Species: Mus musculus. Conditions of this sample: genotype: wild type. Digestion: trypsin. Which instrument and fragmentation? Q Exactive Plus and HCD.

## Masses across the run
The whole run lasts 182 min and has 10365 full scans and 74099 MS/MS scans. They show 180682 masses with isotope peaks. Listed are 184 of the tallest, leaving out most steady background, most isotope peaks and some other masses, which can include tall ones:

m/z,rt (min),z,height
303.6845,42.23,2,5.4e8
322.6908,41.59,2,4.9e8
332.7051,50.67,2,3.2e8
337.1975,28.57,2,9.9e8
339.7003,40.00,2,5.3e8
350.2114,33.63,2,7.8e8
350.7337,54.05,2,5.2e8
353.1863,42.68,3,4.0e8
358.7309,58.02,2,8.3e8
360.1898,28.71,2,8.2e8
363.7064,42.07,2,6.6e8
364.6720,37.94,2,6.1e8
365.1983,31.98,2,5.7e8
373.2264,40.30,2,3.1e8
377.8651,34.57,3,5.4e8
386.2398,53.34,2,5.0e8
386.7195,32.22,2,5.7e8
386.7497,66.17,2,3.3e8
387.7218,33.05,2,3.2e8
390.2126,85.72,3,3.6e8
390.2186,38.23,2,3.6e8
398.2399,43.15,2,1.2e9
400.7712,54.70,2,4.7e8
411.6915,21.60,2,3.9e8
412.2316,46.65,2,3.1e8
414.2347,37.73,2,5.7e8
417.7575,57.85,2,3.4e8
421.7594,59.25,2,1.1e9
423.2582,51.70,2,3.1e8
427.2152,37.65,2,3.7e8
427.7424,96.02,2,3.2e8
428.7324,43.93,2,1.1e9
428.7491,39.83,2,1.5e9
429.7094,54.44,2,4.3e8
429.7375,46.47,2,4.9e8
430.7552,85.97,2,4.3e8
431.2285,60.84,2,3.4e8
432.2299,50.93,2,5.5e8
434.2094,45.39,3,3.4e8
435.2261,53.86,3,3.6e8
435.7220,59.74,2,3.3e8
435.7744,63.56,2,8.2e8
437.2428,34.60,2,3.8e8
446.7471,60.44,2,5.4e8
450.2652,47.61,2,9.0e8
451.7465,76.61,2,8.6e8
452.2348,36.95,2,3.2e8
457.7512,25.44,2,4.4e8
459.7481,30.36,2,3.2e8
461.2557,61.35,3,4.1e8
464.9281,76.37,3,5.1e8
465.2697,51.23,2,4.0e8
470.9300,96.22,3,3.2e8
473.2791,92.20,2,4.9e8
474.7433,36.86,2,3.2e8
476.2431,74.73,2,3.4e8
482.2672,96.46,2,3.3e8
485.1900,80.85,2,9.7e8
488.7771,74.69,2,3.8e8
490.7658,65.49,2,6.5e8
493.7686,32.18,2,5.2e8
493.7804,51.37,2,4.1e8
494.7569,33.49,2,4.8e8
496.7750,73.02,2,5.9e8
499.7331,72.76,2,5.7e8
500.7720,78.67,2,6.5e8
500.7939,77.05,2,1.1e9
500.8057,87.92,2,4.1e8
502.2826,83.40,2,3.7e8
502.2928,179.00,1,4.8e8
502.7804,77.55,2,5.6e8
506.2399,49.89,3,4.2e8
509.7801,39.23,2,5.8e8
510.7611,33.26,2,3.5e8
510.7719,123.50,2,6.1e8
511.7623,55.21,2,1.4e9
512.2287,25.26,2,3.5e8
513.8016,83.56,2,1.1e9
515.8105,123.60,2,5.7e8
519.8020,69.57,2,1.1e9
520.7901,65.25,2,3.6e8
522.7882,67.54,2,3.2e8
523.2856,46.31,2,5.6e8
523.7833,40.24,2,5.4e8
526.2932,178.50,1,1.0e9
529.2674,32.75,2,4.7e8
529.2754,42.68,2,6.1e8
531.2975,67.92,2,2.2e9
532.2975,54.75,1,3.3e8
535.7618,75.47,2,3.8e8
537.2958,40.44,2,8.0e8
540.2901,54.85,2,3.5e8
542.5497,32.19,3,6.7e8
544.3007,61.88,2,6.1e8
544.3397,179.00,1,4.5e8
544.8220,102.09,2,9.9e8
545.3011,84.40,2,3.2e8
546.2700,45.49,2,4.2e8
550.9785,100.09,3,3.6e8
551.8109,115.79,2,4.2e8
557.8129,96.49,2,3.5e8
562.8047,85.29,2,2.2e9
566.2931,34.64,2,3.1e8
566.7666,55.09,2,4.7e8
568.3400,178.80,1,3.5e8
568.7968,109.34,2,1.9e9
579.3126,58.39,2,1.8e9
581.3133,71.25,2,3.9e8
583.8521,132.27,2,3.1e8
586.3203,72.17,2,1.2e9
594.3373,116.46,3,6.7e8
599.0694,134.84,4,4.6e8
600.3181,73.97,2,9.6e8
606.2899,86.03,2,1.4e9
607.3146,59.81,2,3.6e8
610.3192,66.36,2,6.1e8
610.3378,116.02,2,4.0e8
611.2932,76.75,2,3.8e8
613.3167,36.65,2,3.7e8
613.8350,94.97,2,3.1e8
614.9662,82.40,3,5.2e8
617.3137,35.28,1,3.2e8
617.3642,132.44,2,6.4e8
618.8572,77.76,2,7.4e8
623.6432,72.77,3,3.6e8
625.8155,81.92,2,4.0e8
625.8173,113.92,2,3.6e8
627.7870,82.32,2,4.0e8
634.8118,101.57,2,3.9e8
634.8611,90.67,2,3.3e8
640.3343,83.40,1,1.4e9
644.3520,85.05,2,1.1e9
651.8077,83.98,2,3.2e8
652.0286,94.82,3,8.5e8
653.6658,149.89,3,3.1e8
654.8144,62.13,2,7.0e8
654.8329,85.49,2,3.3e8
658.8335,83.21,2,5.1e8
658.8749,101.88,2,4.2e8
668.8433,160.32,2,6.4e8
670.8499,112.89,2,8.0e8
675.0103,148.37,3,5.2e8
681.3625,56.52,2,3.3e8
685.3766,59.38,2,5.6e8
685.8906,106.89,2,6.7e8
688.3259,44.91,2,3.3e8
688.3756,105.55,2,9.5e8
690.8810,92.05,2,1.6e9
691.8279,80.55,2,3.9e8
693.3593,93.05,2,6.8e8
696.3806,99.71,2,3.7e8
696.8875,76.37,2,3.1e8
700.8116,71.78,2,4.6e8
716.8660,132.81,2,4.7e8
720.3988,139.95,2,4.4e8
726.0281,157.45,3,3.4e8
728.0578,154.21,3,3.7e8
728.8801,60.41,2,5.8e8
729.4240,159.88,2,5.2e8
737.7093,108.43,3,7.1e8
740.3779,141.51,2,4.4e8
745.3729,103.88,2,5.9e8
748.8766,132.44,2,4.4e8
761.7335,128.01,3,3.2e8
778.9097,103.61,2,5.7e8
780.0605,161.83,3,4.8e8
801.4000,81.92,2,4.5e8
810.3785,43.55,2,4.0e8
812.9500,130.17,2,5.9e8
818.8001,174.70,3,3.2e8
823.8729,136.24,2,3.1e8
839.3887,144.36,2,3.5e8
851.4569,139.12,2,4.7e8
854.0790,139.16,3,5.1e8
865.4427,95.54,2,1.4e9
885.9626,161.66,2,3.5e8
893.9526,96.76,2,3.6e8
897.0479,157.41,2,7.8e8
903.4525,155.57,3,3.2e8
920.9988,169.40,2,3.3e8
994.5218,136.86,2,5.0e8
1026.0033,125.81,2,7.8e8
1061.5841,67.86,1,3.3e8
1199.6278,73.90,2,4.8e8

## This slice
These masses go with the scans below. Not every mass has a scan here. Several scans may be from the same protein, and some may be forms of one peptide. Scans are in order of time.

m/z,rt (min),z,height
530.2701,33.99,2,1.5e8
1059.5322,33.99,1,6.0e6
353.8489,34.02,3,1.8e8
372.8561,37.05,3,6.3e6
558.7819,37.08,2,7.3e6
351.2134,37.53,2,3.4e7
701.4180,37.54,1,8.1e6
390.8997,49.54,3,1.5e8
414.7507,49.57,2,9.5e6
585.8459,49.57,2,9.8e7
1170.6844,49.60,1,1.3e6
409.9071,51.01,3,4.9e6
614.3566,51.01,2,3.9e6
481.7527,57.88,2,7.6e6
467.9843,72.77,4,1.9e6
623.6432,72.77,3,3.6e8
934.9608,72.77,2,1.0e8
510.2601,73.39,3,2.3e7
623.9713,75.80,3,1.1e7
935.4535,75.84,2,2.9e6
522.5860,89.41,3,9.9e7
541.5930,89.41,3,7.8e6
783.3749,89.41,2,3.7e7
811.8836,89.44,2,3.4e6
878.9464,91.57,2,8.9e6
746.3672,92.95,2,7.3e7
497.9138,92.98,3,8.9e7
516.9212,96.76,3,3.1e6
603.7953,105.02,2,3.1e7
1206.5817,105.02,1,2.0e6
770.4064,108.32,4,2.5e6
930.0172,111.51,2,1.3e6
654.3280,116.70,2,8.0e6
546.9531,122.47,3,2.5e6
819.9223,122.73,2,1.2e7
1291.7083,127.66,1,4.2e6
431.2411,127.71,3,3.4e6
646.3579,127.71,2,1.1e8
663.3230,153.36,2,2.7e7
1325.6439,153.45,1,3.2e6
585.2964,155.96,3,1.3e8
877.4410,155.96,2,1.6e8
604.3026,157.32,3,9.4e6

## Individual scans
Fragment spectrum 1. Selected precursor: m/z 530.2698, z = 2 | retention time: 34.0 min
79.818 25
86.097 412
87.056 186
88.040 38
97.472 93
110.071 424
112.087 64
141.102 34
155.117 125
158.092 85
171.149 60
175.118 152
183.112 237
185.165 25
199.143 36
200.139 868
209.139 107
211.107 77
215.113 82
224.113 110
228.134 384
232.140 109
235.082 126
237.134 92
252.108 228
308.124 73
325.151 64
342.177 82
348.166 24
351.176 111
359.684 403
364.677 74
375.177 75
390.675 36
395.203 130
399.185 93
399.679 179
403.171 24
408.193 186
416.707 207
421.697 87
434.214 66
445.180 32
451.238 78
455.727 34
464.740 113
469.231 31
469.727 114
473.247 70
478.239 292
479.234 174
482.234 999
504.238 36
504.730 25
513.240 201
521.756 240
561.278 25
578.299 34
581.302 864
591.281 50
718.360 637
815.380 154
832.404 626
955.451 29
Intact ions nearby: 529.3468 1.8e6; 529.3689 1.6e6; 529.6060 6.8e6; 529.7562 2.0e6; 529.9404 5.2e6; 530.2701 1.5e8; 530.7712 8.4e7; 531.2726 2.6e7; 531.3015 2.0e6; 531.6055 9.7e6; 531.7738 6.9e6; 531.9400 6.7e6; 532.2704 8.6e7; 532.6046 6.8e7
Call: NLNHVSYGR 99%
Labelled peaks:
mz,ion
175.118,y1
232.140,y2
395.203,y3
482.234,y4
581.302,y5
718.360,y6
359.684,y6^2+
832.404,y7
416.707,y7^2+
473.247,y8^2+
228.134,b2
342.177,b3
479.234,b4
578.299,b5
158.092,y1-NH3
215.113,y2-NH3
815.380,y7-NH3
408.193,y7-NH3^2+
211.107,b2-NH3
325.151,b3-NH3
561.278,b5-NH3
87.056,a1
200.139,a2
451.238,a4
521.756,precursor-NH3^2+
209.139,internal-HV-CO
224.113,internal-NH-CO
237.134,internal-HV
252.108,internal-NH
308.124,internal-SYG
351.176,internal-NHV
86.097,imm. L/I
110.071,imm. H
112.087,imm. R-NH3

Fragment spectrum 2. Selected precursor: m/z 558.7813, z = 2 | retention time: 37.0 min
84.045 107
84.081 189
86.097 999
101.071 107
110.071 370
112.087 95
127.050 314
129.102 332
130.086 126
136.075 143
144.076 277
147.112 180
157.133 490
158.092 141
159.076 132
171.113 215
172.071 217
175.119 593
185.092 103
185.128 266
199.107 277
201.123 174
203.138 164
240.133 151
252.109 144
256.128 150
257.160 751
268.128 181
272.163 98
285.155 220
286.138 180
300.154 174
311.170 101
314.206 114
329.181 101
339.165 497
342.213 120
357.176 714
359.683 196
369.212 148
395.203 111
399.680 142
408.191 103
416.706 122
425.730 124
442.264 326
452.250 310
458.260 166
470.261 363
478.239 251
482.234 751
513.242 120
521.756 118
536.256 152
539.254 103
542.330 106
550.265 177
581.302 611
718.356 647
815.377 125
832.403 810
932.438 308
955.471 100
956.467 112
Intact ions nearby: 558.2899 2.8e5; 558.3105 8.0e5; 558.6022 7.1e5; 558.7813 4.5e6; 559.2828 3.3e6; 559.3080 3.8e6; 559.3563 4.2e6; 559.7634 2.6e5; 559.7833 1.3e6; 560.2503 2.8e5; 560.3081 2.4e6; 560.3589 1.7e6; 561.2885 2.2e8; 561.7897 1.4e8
Relative to scan 1, the neutral mass is about 57.02 Da heavier. Recurring here: scan 1's y1, y3, y4, y5, y6, y6^2+, y7 and y7^2+. Moved by the same mass: that scan's b2 to 285.155, b4 to 536.256.
Call: (cam)-NLNHVSYGR 90%
Labelled peaks:
mz,ion
175.119,y1
395.203,y3
482.234,y4
581.302,y5
718.356,y6
359.683,y6^2+
832.403,y7
416.706,y7^2+
172.071,b1
285.155,b2
536.256,b4
158.092,y1-NH3
815.377,y7-NH3
408.191,y7-NH3^2+
268.128,b2-NH3
144.076,a1
257.160,a2
550.265,precursor-NH3^2+
252.109,internal-NH
86.097,imm. L/I
110.071,imm. H
112.087,imm. R-NH3
136.075,imm. Y

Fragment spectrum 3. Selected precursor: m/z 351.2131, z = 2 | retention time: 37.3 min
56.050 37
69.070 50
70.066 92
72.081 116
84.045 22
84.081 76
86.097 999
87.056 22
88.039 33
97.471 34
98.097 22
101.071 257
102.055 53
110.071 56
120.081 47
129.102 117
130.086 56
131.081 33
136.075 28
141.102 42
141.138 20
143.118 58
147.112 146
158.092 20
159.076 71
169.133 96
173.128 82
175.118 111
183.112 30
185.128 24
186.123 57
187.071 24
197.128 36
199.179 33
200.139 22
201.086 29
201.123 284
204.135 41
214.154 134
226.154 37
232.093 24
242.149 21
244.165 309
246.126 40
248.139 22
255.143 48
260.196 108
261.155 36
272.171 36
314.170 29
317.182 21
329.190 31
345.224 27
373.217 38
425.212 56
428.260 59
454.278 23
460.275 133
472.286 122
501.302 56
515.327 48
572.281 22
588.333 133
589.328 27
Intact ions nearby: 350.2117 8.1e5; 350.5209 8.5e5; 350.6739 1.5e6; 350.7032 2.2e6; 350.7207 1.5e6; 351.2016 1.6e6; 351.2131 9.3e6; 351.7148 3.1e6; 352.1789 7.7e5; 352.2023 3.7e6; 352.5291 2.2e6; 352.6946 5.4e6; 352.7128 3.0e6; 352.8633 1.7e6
Call: ISSGLPK 90%
Labelled peaks:
mz,ion
147.112,y1
244.165,y2
501.302,y5
588.333,y6
201.123,b2
129.102,y1-H2O
130.086,y1-NH3
226.154,y2-H2O
242.149,y5-H2O^2+
183.112,b2-H2O
173.128,a2
232.093,internal-SSG
70.066,imm. P
84.081,imm. K-NH3
86.097,imm. L/I

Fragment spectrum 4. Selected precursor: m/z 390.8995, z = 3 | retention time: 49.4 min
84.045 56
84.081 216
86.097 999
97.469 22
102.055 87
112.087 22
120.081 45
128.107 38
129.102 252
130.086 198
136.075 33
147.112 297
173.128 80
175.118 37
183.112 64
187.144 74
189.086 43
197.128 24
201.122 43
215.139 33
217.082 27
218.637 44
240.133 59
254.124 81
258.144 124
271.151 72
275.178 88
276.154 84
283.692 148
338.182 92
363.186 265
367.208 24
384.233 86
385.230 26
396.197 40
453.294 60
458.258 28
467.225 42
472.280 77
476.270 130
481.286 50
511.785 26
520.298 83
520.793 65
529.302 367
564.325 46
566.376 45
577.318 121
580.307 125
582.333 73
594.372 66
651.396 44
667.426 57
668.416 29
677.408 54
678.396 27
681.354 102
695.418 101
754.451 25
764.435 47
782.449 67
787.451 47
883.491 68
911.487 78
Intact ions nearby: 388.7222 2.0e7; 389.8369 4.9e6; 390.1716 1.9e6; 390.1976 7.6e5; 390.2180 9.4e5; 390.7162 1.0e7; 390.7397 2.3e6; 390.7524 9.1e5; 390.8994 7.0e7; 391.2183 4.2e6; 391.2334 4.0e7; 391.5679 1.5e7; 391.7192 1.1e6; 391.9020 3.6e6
Call: LNRPLTLSEK 99%
Labelled peaks:
mz,ion
147.112,y1
276.154,y2
363.186,y3
476.270,y4
577.318,y5
787.451,y7
472.280,y8^2+
529.302,y9^2+
384.233,b3
481.286,b4
594.372,b5
695.418,b6
129.102,y1-H2O
130.086,y1-NH3
258.144,y2-H2O
458.258,y4-H2O
520.298,y9-H2O^2+
520.793,y9-NH3^2+
367.208,b3-NH3
677.408,b6-H2O
678.396,b6-NH3
453.294,a4
566.376,a5
667.426,a6
173.128,internal-LS-CO
183.112,internal-LS-H2O
187.144,internal-LT-CO
189.086,internal-SE-CO
197.128,internal-LT-H2O
201.122,internal-LS
215.139,internal-LT
217.082,internal-SE
271.151,internal-NR
84.045,imm. E-H2O
84.081,imm. K-NH3
86.097,imm. L/I
102.055,imm. E
112.087,imm. R-NH3

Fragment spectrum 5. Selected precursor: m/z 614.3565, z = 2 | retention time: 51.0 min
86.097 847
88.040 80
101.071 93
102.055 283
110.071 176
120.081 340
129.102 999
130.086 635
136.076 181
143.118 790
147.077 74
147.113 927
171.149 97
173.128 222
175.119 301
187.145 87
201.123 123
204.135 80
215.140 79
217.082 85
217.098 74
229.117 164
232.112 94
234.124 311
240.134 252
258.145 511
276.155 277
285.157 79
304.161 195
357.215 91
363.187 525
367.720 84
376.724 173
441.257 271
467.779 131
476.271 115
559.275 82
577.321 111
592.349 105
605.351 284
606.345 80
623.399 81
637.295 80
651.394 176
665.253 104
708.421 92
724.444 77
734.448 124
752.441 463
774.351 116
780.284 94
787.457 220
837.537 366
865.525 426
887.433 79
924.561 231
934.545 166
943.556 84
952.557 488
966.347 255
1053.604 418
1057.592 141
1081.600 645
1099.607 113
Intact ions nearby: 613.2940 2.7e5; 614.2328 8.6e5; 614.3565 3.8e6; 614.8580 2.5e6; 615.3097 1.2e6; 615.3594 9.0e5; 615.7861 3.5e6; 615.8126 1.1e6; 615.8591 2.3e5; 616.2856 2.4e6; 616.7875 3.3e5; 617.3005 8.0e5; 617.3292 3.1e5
Compared with scan 4, this peptide measures about 57.02 Da heavier. Shared peaks include scan 4's y1, y2, y3, y4, y5 and y7. Shifted by that mass: that scan's b3 to 441.257, b5 to 651.394, b6 to 752.441.
Call: (cam)-LNRPLTLSEK 90%
Labelled peaks:
mz,ion
147.113,y1
276.155,y2
363.187,y3
476.271,y4
577.321,y5
787.457,y7
943.556,y8
1057.592,y9
285.157,b2
441.257,b3
651.394,b5
752.441,b6
376.724,b6^2+
865.525,b7
952.557,b8
1081.600,b9
129.102,y1-H2O
130.086,y1-NH3
258.145,y2-H2O
367.720,b6-H2O^2+
934.545,b8-H2O
467.779,b8-H2O^2+
143.118,a1
623.399,a5
724.444,a6
924.561,a8
1053.604,a9
605.351,precursor-H2O^2+
173.128,internal-LS-CO
187.145,internal-LT-CO
201.123,internal-LS
215.140,internal-LT
217.082,internal-SE
86.097,imm. L/I
102.055,imm. E

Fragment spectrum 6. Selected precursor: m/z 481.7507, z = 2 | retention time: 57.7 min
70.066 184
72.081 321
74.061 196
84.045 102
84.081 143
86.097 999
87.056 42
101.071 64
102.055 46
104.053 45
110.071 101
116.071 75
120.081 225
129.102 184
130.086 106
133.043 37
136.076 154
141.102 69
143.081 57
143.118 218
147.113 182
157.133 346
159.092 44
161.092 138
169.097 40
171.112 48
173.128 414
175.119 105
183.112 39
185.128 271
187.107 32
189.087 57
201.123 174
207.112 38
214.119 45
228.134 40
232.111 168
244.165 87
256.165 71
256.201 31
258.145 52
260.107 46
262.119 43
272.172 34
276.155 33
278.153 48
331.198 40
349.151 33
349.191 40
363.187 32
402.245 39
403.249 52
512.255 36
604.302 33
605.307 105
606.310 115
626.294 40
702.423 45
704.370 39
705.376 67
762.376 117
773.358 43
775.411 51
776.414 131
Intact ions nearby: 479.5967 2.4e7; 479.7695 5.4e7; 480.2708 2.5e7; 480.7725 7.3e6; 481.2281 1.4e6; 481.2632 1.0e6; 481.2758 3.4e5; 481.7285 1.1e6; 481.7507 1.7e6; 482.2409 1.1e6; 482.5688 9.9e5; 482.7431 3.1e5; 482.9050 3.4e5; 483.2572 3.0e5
Call: SLSGWTSPK 40%
Labelled peaks:
mz,ion
147.113,y1
244.165,y2
331.198,y3
762.376,y7
201.123,b2
129.102,y1-H2O
130.086,y1-NH3
183.112,b2-H2O
173.128,a2
258.145,internal-LSG
70.066,imm. P
74.061,imm. T
84.081,imm. K-NH3
86.097,imm. L/I
159.092,imm. W

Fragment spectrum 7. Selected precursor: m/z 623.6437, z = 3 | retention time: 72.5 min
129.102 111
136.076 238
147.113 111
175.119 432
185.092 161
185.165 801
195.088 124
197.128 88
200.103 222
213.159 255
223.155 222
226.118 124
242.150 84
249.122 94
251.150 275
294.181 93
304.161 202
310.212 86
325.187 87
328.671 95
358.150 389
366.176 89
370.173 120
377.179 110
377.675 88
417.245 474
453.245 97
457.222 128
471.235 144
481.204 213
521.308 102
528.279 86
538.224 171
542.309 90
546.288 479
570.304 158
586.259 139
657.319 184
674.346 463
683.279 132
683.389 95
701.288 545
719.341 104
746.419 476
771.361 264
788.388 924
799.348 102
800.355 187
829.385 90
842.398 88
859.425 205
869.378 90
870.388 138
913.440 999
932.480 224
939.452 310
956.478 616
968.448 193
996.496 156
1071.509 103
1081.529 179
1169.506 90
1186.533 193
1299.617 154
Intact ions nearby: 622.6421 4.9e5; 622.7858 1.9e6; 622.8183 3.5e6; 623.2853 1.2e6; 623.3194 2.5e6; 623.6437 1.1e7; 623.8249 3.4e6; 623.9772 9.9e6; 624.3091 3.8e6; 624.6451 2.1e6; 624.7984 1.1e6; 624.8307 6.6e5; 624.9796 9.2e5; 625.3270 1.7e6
Call: IVYGHLDDPANQEIER 99%
Labelled peaks:
mz,ion
175.119,y1
304.161,y2
417.245,y3
546.288,y4
674.346,y5
788.388,y6
859.425,y7
956.478,y8
1071.509,y9
1186.533,y10
1299.617,y11
213.159,b2
570.304,b5
683.389,b6
913.440,b8
457.222,b8^2+
1081.529,b10
528.279,y4-H2O
657.319,y5-NH3
328.671,y5-H2O^2+
771.361,y6-NH3
842.398,y7-NH3
939.452,y8-NH3
1169.506,y10-NH3
185.165,a2
542.309,a5
195.088,internal-GH
223.155,internal-HL-CO
251.150,internal-HL
358.150,internal-YGH
366.176,internal-HLD
471.235,internal-YGHL
481.204,internal-HLDD
136.076,imm. Y

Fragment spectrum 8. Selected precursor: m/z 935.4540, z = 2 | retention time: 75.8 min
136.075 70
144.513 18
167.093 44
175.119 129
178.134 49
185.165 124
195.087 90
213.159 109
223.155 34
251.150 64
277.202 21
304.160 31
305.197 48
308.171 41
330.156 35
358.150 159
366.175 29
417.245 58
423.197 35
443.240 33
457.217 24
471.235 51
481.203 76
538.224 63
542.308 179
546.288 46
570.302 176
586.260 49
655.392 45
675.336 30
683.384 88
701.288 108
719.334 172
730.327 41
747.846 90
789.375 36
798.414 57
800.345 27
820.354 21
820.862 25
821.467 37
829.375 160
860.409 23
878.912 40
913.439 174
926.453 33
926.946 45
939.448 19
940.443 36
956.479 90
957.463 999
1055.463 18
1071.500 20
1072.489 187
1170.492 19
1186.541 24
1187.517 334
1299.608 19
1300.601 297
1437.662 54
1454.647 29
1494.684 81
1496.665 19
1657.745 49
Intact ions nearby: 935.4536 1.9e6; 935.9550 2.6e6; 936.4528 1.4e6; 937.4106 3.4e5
Relative to scan 7, the neutral mass is about 0.98 Da heavier. Recurring here: that scan's b2, b5, b6, b8, y1, y2, y3 and y4. Shifted by that mass: that scan's y5 to 675.336, y6 to 789.375, y7 to 860.409, y8 to 957.463, y9 to 1072.489.
Call: IVYGHLDDPANQ(deam)EIER 90%; else IVYGHLDDPAN(deam)QEIER 10%
The fragments leave the site open.
Labelled peaks for the leading candidate:
mz,ion
175.119,y1
304.160,y2
417.245,y3
546.288,y4
675.336,y5
789.375,y6
860.409,y7
957.463,y8
1072.489,y9
1187.517,y10
1300.601,y11
1437.662,y12
719.334,y12^2+
1494.684,y13
747.846,y13^2+
1657.745,y14
829.375,y14^2+
878.912,y15^2+
213.159,b2
570.302,b5
683.384,b6
798.414,b7
913.439,b8
939.448,y8-H2O
940.443,y8-NH3
1055.463,y9-NH3
1170.492,y10-NH3
820.862,y14-NH3^2+
185.165,a2
542.308,a5
655.392,a6
926.453,precursor-H2O^2+
926.946,precursor-NH3^2+
167.093,internal-GH-CO
195.087,internal-GH
223.155,internal-HL-CO
251.150,internal-HL
308.171,internal-GHL
358.150,internal-YGH
366.175,internal-HLD
423.197,internal-GHLD
457.217,internal-VYGH
471.235,internal-YGHL
481.203,internal-HLDD
136.075,imm. Y

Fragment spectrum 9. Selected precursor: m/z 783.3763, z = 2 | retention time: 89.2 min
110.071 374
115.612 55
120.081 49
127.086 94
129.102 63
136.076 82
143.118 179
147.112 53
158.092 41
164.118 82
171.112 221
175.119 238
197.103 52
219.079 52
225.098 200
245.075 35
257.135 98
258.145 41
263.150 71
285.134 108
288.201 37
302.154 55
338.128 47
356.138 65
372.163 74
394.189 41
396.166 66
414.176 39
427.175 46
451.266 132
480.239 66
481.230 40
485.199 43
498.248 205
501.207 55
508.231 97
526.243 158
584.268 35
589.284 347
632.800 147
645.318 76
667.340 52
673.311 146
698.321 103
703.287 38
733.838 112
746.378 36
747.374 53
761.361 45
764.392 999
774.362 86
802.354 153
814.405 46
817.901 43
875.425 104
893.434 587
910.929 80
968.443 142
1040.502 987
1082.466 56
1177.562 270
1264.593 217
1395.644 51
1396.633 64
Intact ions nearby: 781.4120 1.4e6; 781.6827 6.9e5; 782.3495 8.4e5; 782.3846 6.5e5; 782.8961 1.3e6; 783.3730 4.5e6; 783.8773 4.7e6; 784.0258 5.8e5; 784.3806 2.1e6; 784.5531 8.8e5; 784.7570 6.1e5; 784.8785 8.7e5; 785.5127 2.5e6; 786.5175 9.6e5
Call: VAMSHFEPSEYIR 99%
Labelled peaks:
mz,ion
175.119,y1
288.201,y2
451.266,y3
667.340,y5
764.392,y6
893.434,y7
1040.502,y8
1177.562,y9
589.284,y9^2+
1264.593,y10
632.800,y10^2+
1395.644,y11
698.321,y11^2+
733.838,y12^2+
171.112,b2
302.154,b3
526.243,b5
673.311,b6
802.354,b7
158.092,y1-NH3
746.378,y6-H2O
875.425,y7-H2O
508.231,b5-H2O
143.118,a2
498.248,a5
645.318,a6
774.362,precursor-H2O^2+
197.103,internal-SH-CO
219.079,internal-MS
225.098,internal-SH
285.134,internal-HF
338.128,internal-MSH-H2O
356.138,internal-MSH
372.163,internal-SHF
396.166,internal-HFE-H2O
414.176,internal-HFE
427.175,internal-AMSH
501.207,internal-SHFE
110.071,imm. H
120.081,imm. F
136.076,imm. Y

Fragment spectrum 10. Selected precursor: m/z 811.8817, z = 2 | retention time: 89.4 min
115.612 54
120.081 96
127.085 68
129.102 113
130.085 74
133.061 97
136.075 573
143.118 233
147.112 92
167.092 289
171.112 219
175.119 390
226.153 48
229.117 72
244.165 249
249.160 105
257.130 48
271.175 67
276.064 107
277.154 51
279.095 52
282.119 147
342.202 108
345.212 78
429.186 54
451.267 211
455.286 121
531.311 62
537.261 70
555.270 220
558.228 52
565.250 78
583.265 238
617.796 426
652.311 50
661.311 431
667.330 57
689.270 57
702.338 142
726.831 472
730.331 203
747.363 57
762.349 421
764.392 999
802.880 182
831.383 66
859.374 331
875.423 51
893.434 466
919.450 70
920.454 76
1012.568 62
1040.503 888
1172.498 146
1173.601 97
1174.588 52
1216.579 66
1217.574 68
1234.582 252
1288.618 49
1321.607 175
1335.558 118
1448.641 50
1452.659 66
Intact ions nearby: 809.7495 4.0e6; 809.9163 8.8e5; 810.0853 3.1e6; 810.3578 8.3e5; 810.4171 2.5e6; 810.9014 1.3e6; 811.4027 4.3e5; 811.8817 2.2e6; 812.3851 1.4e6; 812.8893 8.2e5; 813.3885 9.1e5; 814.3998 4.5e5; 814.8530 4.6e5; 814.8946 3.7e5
Against scan 9, the neutral mass is about 57.01 Da heavier. Recurring here: that scan's b2, y1, y3, y6, y7 and y8. Moved by the same mass, divided by the ion's charge: scan 9's b5 to 583.265, b6 to 730.331, b7 to 859.374, y9 to 1234.582, y9^2+ to 617.796.
Call: VAMSH(cam)FEPSEYIR 90%
Labelled peaks:
mz,ion
175.119,y1
451.267,y3
764.392,y6
893.434,y7
1040.503,y8
1234.582,y9
617.796,y9^2+
1321.607,y10
661.311,y10^2+
1452.659,y11
726.831,y11^2+
762.349,y12^2+
171.112,b2
583.265,b5
730.331,b6
859.374,b7
1172.498,b10
1335.558,b11
1448.641,b12
271.175,y2-NH3
747.363,y6-NH3
875.423,y7-H2O
1216.579,y9-H2O
652.311,y10-H2O^2+
565.250,b5-H2O
143.118,a2
555.270,a5
702.338,a6
831.383,a7
802.880,precursor-H2O^2+
249.160,internal-YI-CO
277.154,internal-YI
282.119,internal-SH(cam)
429.186,internal-SH(cam)F
558.228,internal-SH(cam)FE
120.081,imm. F
136.075,imm. Y
1217.574,y9-H2O isotope

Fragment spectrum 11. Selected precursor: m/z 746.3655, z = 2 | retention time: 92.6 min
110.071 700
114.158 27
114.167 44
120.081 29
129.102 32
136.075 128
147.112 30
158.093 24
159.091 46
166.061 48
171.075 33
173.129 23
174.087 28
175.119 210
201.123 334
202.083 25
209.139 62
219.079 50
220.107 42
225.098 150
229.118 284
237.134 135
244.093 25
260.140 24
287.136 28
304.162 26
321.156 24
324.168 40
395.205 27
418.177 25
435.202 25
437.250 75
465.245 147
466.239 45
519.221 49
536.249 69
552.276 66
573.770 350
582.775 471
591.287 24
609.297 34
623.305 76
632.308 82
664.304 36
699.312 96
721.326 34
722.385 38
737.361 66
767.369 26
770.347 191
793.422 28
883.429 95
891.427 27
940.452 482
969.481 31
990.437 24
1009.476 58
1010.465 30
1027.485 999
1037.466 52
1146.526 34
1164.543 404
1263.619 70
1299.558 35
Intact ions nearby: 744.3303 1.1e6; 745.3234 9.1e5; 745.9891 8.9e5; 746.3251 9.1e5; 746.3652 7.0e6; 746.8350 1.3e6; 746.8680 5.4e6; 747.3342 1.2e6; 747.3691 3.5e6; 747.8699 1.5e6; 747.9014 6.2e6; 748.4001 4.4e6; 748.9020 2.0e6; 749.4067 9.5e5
Call: DIVHSGLAYTMER 99%
Labelled peaks:
mz,ion
175.119,y1
304.162,y2
435.202,y3
536.249,y4
699.312,y5
770.347,y6
883.429,y7
940.452,y8
1027.485,y9
1164.543,y10
582.775,y10^2+
1263.619,y11
632.308,y11^2+
229.118,b2
465.245,b4
552.276,b5
609.297,b6
722.385,b7
793.422,b8
158.093,y1-NH3
287.136,y2-NH3
418.177,y3-NH3
519.221,y4-NH3
1009.476,y9-H2O
1010.465,y9-NH3
1146.526,y10-H2O
573.770,y10-H2O^2+
623.305,y11-H2O^2+
591.287,b6-H2O
201.123,a2
437.250,a4
737.361,precursor-H2O^2+
209.139,internal-VH-CO
225.098,internal-HS
237.134,internal-VH
324.168,internal-VHS
395.205,internal-HSGL
110.071,imm. H
136.075,imm. Y

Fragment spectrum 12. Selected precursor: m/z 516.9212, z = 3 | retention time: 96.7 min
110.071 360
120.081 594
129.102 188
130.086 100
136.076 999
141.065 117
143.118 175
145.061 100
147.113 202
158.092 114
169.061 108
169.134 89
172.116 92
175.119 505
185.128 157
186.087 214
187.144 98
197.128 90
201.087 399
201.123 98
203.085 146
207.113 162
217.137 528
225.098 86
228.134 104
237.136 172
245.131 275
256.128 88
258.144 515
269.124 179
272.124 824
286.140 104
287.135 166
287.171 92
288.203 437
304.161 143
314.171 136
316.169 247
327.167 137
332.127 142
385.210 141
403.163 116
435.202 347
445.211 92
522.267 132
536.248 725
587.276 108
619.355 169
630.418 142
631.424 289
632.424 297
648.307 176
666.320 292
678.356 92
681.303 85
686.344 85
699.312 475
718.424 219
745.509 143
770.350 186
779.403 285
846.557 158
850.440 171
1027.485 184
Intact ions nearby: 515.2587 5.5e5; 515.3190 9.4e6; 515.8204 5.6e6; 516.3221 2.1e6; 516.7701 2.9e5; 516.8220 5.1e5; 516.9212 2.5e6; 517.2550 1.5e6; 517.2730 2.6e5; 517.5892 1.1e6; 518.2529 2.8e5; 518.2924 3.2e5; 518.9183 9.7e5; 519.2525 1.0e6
Relative to scan 11, the neutral mass is about 57.03 Da heavier. Recurring here: scan 11's y1, y2, y3, y4, y5, y6 and y9. Moved by the same mass: that scan's b2 to 286.140, b4 to 522.267, b6 to 666.320, b7 to 779.403, b8 to 850.440.
Call: (cam)-DIVHSGLAYTMER 70%
Labelled peaks:
mz,ion
175.119,y1
304.161,y2
435.202,y3
536.248,y4
699.312,y5
770.350,y6
1027.485,y9
286.140,b2
385.210,b3
522.267,b4
666.320,b6
779.403,b7
850.440,b8
158.092,y1-NH3
287.135,y2-NH3
681.303,y5-H2O
648.307,b6-H2O
145.061,a1
258.144,a2
185.128,internal-LA
225.098,internal-HS
237.136,internal-VH
110.071,imm. H
136.076,imm. Y

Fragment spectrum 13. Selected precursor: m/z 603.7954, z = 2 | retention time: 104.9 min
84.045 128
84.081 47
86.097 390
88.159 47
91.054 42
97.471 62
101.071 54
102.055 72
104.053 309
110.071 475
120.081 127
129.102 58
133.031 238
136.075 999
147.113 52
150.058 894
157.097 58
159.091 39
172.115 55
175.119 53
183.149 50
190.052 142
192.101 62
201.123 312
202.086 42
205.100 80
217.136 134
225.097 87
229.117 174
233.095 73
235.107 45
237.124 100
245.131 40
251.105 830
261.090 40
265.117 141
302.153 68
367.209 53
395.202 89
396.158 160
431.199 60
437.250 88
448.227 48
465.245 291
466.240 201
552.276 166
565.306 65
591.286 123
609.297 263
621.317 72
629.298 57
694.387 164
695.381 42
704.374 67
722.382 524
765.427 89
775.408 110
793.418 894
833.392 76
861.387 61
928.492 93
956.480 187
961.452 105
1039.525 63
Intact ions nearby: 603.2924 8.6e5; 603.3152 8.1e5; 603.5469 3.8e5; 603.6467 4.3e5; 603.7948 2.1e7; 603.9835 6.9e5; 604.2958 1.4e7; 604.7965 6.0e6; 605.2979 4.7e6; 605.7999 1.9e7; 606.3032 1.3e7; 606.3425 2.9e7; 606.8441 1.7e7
Against scan 11, this peptide measures about 285.14 Da lighter. The peaks in common include scan 11's b2, b4, b5, b6, b7 and b8. Shifted by that mass: that scan's y3 to 150.058 (y1 here), y4 to 251.105 (y2 here).
Call: DIVHSGLAYTM 99%
Labelled peaks:
mz,ion
150.058,y1
251.105,y2
229.117,b2
465.245,b4
552.276,b5
609.297,b6
722.382,b7
793.418,b8
956.480,b9
233.095,y2-H2O
396.158,y3-H2O
861.387,y8-H2O
431.199,y8-H2O^2+
591.286,b6-H2O
704.374,b7-H2O
775.408,b8-H2O
1039.525,b10-H2O
201.123,a2
437.250,a4
694.387,a7
765.427,a8
928.492,a9
225.097,internal-HS
235.107,internal-AY
237.124,internal-YT-CO
265.117,internal-YT
395.202,internal-HSGL
86.097,imm. L/I
104.053,imm. M
110.071,imm. H
136.075,imm. Y

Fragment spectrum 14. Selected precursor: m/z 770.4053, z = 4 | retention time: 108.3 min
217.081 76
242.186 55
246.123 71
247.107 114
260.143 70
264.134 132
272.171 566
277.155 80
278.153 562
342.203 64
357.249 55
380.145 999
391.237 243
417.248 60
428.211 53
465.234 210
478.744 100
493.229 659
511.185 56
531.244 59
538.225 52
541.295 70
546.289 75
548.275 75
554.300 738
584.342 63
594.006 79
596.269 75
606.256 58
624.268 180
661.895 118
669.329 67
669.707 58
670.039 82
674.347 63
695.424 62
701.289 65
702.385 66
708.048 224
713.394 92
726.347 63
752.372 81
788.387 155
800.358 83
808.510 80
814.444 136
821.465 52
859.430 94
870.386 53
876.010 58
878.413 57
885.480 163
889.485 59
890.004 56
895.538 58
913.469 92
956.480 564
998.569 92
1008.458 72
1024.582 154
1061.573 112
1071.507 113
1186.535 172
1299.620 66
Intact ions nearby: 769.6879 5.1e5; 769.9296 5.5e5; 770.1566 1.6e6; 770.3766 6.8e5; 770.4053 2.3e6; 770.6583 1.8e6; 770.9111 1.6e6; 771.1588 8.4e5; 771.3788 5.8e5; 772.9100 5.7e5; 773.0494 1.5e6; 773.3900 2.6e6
Against scan 7, the neutral mass is about 1209.68 Da heavier. Shared peaks include that scan's y4, y5, y6, y7, y8, y9, y10 and y11.
Call: LNRPLTLSEK(cm)IVYGHLDDPANQEIER 70%
Labelled peaks:
mz,ion
417.248,y3
546.289,y4
674.347,y5
788.387,y6
859.430,y7
956.480,y8
478.744,y8^2+
1071.507,y9
1186.535,y10
1299.620,y11
878.413,y15^2+
695.424,b6
808.510,b7
895.538,b8
1024.582,b9
670.039,b17^3+

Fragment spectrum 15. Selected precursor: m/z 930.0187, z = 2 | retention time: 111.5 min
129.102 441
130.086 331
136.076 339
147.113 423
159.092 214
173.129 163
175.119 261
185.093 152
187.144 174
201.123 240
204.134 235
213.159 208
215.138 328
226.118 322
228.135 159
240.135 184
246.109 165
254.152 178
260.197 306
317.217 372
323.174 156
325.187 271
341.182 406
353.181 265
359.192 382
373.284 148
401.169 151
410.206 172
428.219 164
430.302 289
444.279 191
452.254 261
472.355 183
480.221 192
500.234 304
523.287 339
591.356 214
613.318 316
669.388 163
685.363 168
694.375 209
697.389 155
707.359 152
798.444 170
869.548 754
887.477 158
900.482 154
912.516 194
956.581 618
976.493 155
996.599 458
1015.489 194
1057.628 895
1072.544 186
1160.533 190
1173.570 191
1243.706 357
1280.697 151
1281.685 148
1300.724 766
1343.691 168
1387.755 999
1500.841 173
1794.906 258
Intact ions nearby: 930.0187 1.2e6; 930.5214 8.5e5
Call: LTGSLSGWTSPK(cam)DVILK 60%; else LTGSLSGWTSPKD(cam)VILK 10%
The fragments leave the site open.
Labelled peaks for the leading candidate:
mz,ion
147.113,y1
260.197,y2
373.284,y3
472.355,y4
869.548,y7
956.581,y8
1057.628,y9
1243.706,y10
1300.724,y11
1387.755,y12
694.375,y12^2+
1500.841,y13
215.138,b2
359.192,b4
129.102,y1-H2O
130.086,y1-NH3
254.152,b3-H2O
341.182,b4-H2O
187.144,a2
173.129,internal-SL-CO
185.093,internal-SP
201.123,internal-SL
213.159,internal-VI
246.109,internal-TGS
159.092,imm. W

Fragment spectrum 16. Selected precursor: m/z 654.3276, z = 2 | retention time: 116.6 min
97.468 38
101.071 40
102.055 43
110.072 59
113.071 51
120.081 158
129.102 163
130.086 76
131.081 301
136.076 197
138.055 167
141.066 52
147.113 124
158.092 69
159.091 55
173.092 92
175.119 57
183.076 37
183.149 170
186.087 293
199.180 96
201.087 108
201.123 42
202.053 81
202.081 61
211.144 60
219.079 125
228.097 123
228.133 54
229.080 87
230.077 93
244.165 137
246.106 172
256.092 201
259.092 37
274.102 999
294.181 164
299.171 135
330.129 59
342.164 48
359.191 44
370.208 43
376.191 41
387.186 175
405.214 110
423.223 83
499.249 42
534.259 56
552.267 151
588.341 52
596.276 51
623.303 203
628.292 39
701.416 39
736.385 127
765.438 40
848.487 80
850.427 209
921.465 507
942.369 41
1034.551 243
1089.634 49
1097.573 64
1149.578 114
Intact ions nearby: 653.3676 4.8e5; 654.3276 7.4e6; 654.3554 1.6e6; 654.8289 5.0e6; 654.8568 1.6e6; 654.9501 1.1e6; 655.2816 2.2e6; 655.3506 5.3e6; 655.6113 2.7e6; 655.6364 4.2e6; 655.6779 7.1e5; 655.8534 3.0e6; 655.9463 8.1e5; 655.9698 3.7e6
Call: (cam)-TDIANLAEEFK 85%
Labelled peaks:
mz,ion
147.113,y1
294.181,y2
423.223,y3
552.267,y4
623.303,y5
736.385,y6
850.427,y7
921.465,y8
1034.551,y9
1149.578,y10
274.102,b2
387.186,b3
129.102,y1-H2O
130.086,y1-NH3
405.214,y3-H2O
534.259,y4-H2O
256.092,b2-H2O
131.081,a1
246.106,a2
359.191,a3
158.092,internal-AN-CO
173.092,internal-AE-CO
183.076,internal-AE-H2O
186.087,internal-AN
201.087,internal-AE
228.133,internal-NL
259.092,internal-EE
299.171,internal-IAN
330.129,internal-AEE
370.208,internal-ANLA
102.055,imm. E
120.081,imm. F

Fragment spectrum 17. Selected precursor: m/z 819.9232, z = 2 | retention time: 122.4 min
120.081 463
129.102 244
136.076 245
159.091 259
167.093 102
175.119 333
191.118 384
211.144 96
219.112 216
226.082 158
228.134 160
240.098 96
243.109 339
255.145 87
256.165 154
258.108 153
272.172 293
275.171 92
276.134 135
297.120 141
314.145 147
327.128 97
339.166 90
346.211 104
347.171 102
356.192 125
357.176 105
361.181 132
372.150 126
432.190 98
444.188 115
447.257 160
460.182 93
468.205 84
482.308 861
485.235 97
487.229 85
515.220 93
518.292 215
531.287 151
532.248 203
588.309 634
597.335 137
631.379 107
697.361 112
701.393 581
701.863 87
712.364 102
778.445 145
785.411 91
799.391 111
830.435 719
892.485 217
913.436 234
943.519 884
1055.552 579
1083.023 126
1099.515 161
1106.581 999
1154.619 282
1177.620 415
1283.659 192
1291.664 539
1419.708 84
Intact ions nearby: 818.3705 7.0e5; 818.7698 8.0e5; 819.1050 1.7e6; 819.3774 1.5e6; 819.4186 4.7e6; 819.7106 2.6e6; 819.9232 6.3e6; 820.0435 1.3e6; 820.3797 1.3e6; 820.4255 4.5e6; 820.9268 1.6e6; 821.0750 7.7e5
Call: INQEVYNFLATAGAK 99%
Labelled peaks:
mz,ion
275.171,y3
346.211,y4
447.257,y5
518.292,y6
631.379,y7
778.445,y8
892.485,y9
1055.552,y10
1154.619,y11
1283.659,y12
228.134,b2
356.192,b3
485.235,b4
129.102,y1-H2O
697.361,y13-H2O^2+
339.166,b3-NH3
468.205,b4-NH3
357.176,internal-QEV
372.150,internal-NQE
120.081,imm. F
136.076,imm. Y

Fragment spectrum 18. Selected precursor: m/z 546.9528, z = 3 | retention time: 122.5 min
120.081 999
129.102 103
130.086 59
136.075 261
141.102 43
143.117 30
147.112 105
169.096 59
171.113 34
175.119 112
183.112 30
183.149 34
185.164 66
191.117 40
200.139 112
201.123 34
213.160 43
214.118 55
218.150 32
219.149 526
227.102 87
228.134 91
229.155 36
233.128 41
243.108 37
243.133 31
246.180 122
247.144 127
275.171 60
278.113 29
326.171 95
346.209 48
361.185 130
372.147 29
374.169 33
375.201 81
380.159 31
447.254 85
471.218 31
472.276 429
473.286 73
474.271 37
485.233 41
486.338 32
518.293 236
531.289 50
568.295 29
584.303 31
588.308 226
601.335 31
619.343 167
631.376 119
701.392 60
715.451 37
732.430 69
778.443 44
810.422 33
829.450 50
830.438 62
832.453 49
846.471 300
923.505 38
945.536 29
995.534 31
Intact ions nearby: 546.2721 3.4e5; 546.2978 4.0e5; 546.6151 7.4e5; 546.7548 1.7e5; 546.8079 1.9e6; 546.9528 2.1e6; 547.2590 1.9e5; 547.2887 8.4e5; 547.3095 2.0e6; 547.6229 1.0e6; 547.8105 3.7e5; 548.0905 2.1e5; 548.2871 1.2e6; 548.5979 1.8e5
The same neutral mass as scan 17, in a different charge state and at about the same time. The peaks in common include scan 17's b2, b4, y3, y4, y5, y6, y7 and y8.
Call: INQEVYNFLATAGAK 99%
Labelled peaks:
mz,ion
147.112,y1
218.150,y2
275.171,y3
346.209,y4
447.254,y5
518.293,y6
631.376,y7
778.443,y8
228.134,b2
485.233,b4
584.303,b5
129.102,y1-H2O
130.086,y1-NH3
201.123,y2-NH3
200.139,a2
375.201,internal-NFL
471.218,internal-NQEV
120.081,imm. F
136.075,imm. Y

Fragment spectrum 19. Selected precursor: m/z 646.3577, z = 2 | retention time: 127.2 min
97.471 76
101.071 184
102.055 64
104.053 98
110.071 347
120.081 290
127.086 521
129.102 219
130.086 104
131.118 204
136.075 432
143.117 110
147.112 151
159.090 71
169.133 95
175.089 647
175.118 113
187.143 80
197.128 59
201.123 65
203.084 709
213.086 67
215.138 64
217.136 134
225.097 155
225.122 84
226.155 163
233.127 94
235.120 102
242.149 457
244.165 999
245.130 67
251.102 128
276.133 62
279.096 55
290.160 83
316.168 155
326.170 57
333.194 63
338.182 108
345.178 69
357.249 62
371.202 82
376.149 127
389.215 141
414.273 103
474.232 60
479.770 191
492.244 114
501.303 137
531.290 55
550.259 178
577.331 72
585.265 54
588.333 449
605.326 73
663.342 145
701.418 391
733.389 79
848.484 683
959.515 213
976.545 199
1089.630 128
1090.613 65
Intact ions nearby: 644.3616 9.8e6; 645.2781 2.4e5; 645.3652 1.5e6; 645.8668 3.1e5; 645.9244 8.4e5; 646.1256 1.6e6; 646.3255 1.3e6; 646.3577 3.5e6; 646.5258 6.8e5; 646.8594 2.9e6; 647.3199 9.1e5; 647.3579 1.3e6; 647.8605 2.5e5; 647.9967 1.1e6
Relative to scan 3, the neutral mass is about 590.29 Da heavier. Shared peaks include scan 3's y1, y2, y5 and y6.
Call: AMLQFISSGLPK 99%
Labelled peaks:
mz,ion
147.112,y1
244.165,y2
357.249,y3
414.273,y4
501.303,y5
588.333,y6
701.418,y7
848.484,y8
976.545,y9
1089.630,y10
203.084,b2
316.168,b3
129.102,y1-H2O
130.086,y1-NH3
226.155,y2-H2O
959.515,y9-NH3
479.770,y9-H2O^2+
175.089,a2
201.123,internal-IS
217.136,internal-ML-CO
242.149,internal-LQ
245.130,internal-ML
276.133,internal-QF
345.178,internal-ISSG
389.215,internal-LQF
101.071,imm. Q
104.053,imm. M
120.081,imm. F

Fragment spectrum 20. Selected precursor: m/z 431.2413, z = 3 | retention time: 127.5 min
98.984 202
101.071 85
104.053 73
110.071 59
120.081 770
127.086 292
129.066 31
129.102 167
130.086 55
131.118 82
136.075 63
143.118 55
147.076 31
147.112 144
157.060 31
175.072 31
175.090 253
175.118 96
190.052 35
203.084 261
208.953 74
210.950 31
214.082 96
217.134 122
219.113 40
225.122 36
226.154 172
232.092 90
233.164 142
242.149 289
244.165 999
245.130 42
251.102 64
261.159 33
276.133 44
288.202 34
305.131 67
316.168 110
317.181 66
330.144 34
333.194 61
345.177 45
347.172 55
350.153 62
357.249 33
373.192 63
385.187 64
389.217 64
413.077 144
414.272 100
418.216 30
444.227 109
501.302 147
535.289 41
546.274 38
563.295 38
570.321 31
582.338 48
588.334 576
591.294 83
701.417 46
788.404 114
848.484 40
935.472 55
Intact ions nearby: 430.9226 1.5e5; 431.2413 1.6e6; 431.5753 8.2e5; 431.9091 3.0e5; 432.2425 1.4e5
Same neutral mass as scan 19, at another charge and at about the same time. Shared peaks include that scan's y1, y2, y3, y4, y5, y6, y7 and y8.
Call: AMLQFISSGLPK 99%
Labelled peaks:
mz,ion
147.112,y1
244.165,y2
357.249,y3
414.272,y4
501.302,y5
588.334,y6
701.417,y7
848.484,y8
203.084,b2
316.168,b3
444.227,b4
591.294,b5
935.472,b9
129.102,y1-H2O
130.086,y1-NH3
226.154,y2-H2O
242.149,y5-H2O^2+
570.321,y6-H2O
175.090,a2
147.076,internal-SS-CO
157.060,internal-SS-H2O
175.072,internal-SS
214.082,internal-SSG-H2O
232.092,internal-SSG
233.164,internal-FI-CO
245.130,internal-ML
261.159,internal-FI
276.133,internal-QF
345.177,internal-ISSG
373.192,internal-MLQ
389.217,internal-LQF
101.071,imm. Q
104.053,imm. M
120.081,imm. F

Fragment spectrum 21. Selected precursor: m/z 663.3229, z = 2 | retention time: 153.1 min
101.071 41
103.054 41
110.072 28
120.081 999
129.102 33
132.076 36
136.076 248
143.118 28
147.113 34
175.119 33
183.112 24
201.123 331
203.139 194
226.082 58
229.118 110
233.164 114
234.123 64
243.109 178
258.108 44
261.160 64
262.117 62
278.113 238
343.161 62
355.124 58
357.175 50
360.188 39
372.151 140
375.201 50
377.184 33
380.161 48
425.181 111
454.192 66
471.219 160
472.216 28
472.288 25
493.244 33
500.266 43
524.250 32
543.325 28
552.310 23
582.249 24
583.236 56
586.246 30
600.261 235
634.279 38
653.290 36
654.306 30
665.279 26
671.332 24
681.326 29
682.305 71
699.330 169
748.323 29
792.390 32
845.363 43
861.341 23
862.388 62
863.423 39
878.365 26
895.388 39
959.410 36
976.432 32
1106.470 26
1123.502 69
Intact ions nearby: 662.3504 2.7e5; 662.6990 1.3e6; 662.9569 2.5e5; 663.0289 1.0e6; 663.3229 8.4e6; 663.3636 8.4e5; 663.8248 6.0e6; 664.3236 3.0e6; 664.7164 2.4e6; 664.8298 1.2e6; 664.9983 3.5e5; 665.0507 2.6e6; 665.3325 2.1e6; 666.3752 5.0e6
Call: DINQEVYNFLA 99%
Labelled peaks:
mz,ion
203.139,y2
229.118,b2
343.161,b3
471.219,b4
600.261,b5
699.330,b6
862.388,b7
976.432,b8
1123.502,b9
454.192,b4-NH3
582.249,b5-H2O
583.236,b5-NH3
682.305,b6-NH3
845.363,b7-NH3
959.410,b8-NH3
1106.470,b9-NH3
201.123,a2
671.332,a6
233.164,internal-FL-CO
234.123,internal-NF-CO
243.109,internal-NQ
258.108,internal-QE
261.160,internal-FL
262.117,internal-NF
278.113,internal-YN
357.175,internal-QEV
372.151,internal-NQE
375.201,internal-NFL
377.184,internal-VYN
425.181,internal-YNF
524.250,internal-VYNF
101.071,imm. Q
120.081,imm. F
136.076,imm. Y

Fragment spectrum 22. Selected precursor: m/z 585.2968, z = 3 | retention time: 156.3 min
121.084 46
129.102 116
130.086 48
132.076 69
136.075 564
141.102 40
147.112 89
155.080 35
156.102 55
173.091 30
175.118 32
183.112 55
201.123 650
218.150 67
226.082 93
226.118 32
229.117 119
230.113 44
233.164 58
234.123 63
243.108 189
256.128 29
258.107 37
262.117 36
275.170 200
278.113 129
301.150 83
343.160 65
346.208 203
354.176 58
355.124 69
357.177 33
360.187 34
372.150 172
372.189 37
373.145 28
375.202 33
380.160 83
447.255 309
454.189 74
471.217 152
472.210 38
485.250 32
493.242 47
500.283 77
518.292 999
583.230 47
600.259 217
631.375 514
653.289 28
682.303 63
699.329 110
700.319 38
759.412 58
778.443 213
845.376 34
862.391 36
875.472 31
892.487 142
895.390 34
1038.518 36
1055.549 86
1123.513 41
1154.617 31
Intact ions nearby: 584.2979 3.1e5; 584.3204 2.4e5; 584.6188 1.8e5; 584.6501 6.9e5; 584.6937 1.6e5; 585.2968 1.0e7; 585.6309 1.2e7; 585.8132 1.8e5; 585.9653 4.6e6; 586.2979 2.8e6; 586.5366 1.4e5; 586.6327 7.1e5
Against scan 18, this peptide measures about 115.03 Da heavier. The peaks in common include that scan's y1, y2, y3, y4, y5, y6, y7 and y8. Shifted by that mass: scan 18's b2 to 343.160 (b3 here), b4 to 600.259 (b5 here), b5 to 699.329 (b6 here).
Call: DINQEVYNFLATAGAK 99%
Labelled peaks:
mz,ion
147.112,y1
218.150,y2
275.170,y3
346.208,y4
447.255,y5
518.292,y6
631.375,y7
778.443,y8
892.487,y9
1055.549,y10
1154.617,y11
229.117,b2
343.160,b3
471.217,b4
600.259,b5
699.329,b6
862.391,b7
129.102,y1-H2O
130.086,y1-NH3
500.283,y6-H2O
1038.518,y10-NH3
454.189,b4-NH3
583.230,b5-NH3
682.303,b6-NH3
201.123,a2
155.080,internal-AT-H2O
173.091,internal-AT
230.113,internal-TAG
234.123,internal-NF-CO
243.108,internal-NQ
258.107,internal-QE
262.117,internal-NF
278.113,internal-YN
301.150,internal-ATAG
357.177,internal-QEV
372.150,internal-NQE
375.202,internal-NFL
136.075,imm. Y

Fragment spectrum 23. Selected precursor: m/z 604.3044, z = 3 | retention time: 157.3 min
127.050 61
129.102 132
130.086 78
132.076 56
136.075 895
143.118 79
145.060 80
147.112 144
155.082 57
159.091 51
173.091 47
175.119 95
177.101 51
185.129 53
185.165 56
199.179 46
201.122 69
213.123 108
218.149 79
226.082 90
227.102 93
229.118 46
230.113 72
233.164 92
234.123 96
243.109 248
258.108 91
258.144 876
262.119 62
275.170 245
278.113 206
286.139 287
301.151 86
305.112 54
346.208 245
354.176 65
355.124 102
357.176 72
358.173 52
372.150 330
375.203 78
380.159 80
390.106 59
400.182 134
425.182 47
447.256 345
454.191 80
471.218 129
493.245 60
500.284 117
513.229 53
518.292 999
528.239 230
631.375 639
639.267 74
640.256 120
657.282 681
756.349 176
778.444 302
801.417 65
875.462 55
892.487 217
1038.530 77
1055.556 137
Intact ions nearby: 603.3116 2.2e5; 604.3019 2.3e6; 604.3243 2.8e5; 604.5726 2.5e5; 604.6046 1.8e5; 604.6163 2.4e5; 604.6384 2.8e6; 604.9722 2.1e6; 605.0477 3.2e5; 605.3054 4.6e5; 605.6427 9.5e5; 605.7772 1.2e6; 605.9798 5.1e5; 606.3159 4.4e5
Against scan 22, the neutral mass is about 57.02 Da heavier. Shared peaks include scan 22's y3, y4, y5, y6, y7, y8, y9 and y10. Moved by the same mass: that scan's b2 to 286.139, b3 to 400.182, b4 to 528.239, b5 to 657.282, b6 to 756.349.
Call: (cam)-DINQEVYNFLATAGAK 70%
Labelled peaks:
mz,ion
147.112,y1
218.149,y2
275.170,y3
346.208,y4
447.256,y5
518.292,y6
631.375,y7
778.444,y8
892.487,y9
1055.556,y10
286.139,b2
400.182,b3
528.239,b4
657.282,b5
756.349,b6
129.102,y1-H2O
130.086,y1-NH3
201.122,y2-NH3
500.284,y6-H2O
875.462,y9-NH3
1038.530,y10-NH3
639.267,b5-H2O
640.256,b5-NH3
145.060,a1
258.144,a2
155.082,internal-AT-H2O
173.091,internal-AT
185.129,internal-LA
229.118,internal-EV
230.113,internal-TAG
234.123,internal-NF-CO
243.109,internal-NQ
258.108,internal-QE
262.119,internal-NF
278.113,internal-YN
301.151,internal-ATAG
357.176,internal-QEV
372.150,internal-NQE
375.203,internal-NFL
425.182,internal-YNF
471.218,internal-NQEV
136.075,imm. Y

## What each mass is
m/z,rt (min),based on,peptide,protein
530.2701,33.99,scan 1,NLNHVSYGR,Glud1
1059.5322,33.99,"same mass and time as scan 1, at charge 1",NLNHVSYGR,Glud1
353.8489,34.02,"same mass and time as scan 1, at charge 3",NLNHVSYGR,Glud1
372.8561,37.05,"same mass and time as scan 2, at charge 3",(cam)-NLNHVSYGR,Glud1
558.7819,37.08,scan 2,(cam)-NLNHVSYGR,Glud1
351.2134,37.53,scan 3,ISSGLPK,Aco2
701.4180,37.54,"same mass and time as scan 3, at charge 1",ISSGLPK,Aco2
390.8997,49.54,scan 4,LNRPLTLSEK,Aco2
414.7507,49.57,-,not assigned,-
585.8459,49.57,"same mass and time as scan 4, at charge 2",LNRPLTLSEK,Aco2
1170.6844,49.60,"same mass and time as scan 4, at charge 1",LNRPLTLSEK,Aco2
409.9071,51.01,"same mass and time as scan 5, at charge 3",(cam)-LNRPLTLSEK,Aco2
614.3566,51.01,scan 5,(cam)-LNRPLTLSEK,Aco2
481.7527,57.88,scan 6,SLSGWTSPK (only a guess),"Aco2, if the peptide is right"
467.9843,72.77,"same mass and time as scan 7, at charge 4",IVYGHLDDPANQEIER,Aco2
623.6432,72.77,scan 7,IVYGHLDDPANQEIER,Aco2
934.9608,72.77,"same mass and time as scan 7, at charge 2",IVYGHLDDPANQEIER,Aco2
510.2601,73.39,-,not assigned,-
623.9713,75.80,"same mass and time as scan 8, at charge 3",IVYGHLDDPANQ(deam)EIER (site uncertain),Aco2
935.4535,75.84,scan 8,IVYGHLDDPANQ(deam)EIER (site uncertain),Aco2
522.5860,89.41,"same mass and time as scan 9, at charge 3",VAMSHFEPSEYIR,Aco2
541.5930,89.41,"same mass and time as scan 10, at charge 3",VAMSH(cam)FEPSEYIR,Aco2
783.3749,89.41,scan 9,VAMSHFEPSEYIR,Aco2
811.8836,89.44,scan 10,VAMSH(cam)FEPSEYIR,Aco2
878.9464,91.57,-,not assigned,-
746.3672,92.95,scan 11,DIVHSGLAYTMER,Glud1
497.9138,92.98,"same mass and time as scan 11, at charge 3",DIVHSGLAYTMER,Glud1
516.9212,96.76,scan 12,(cam)-DIVHSGLAYTMER (uncertain),"Glud1, if the peptide is right"
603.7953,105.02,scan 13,DIVHSGLAYTM,Glud1
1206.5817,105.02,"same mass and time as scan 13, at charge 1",DIVHSGLAYTM,Glud1
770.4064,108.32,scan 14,LNRPLTLSEK(cm)IVYGHLDDPANQEIER (uncertain),"Aco2, if the peptide is right"
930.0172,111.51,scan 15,LTGSLSGWTSPK(cam)DVILK (uncertain),"Aco2, if the peptide is right"
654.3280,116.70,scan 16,(cam)-TDIANLAEEFK,Aco2
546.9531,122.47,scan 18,INQEVYNFLATAGAK,Aco2
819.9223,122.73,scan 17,INQEVYNFLATAGAK,Aco2
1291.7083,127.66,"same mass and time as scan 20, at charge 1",AMLQFISSGLPK,Aco2
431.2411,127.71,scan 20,AMLQFISSGLPK,Aco2
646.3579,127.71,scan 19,AMLQFISSGLPK,Aco2
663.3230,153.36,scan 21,DINQEVYNFLA,Aco2
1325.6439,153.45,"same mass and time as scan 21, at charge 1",DINQEVYNFLA,Aco2
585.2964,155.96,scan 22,DINQEVYNFLATAGAK,Aco2
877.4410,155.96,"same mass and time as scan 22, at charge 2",DINQEVYNFLATAGAK,Aco2
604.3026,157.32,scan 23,(cam)-DINQEVYNFLATAGAK (uncertain),"Aco2, if the peptide is right"

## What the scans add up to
- Scans 1, 2, 11 and 13: 3 peptides of Glutamate dehydrogenase 1, mitochondrial (Glud1, P26443). These scans cover residues 445-453 and 504-516 of its 558 residues. Scan 12 may belong here too.
- Scans 3, 4, 5, 7, 8, 9, 10, 16, 17, 18, 19, 20, 21 and 22: 9 peptides of Aconitate hydratase, mitochondrial (Aco2, Q99KI0). These scans cover residues 32-44, 59-84, 106-117, 145-160 and 313-323 of its 780 residues. Scans 6, 14, 15 and 23 may belong here too.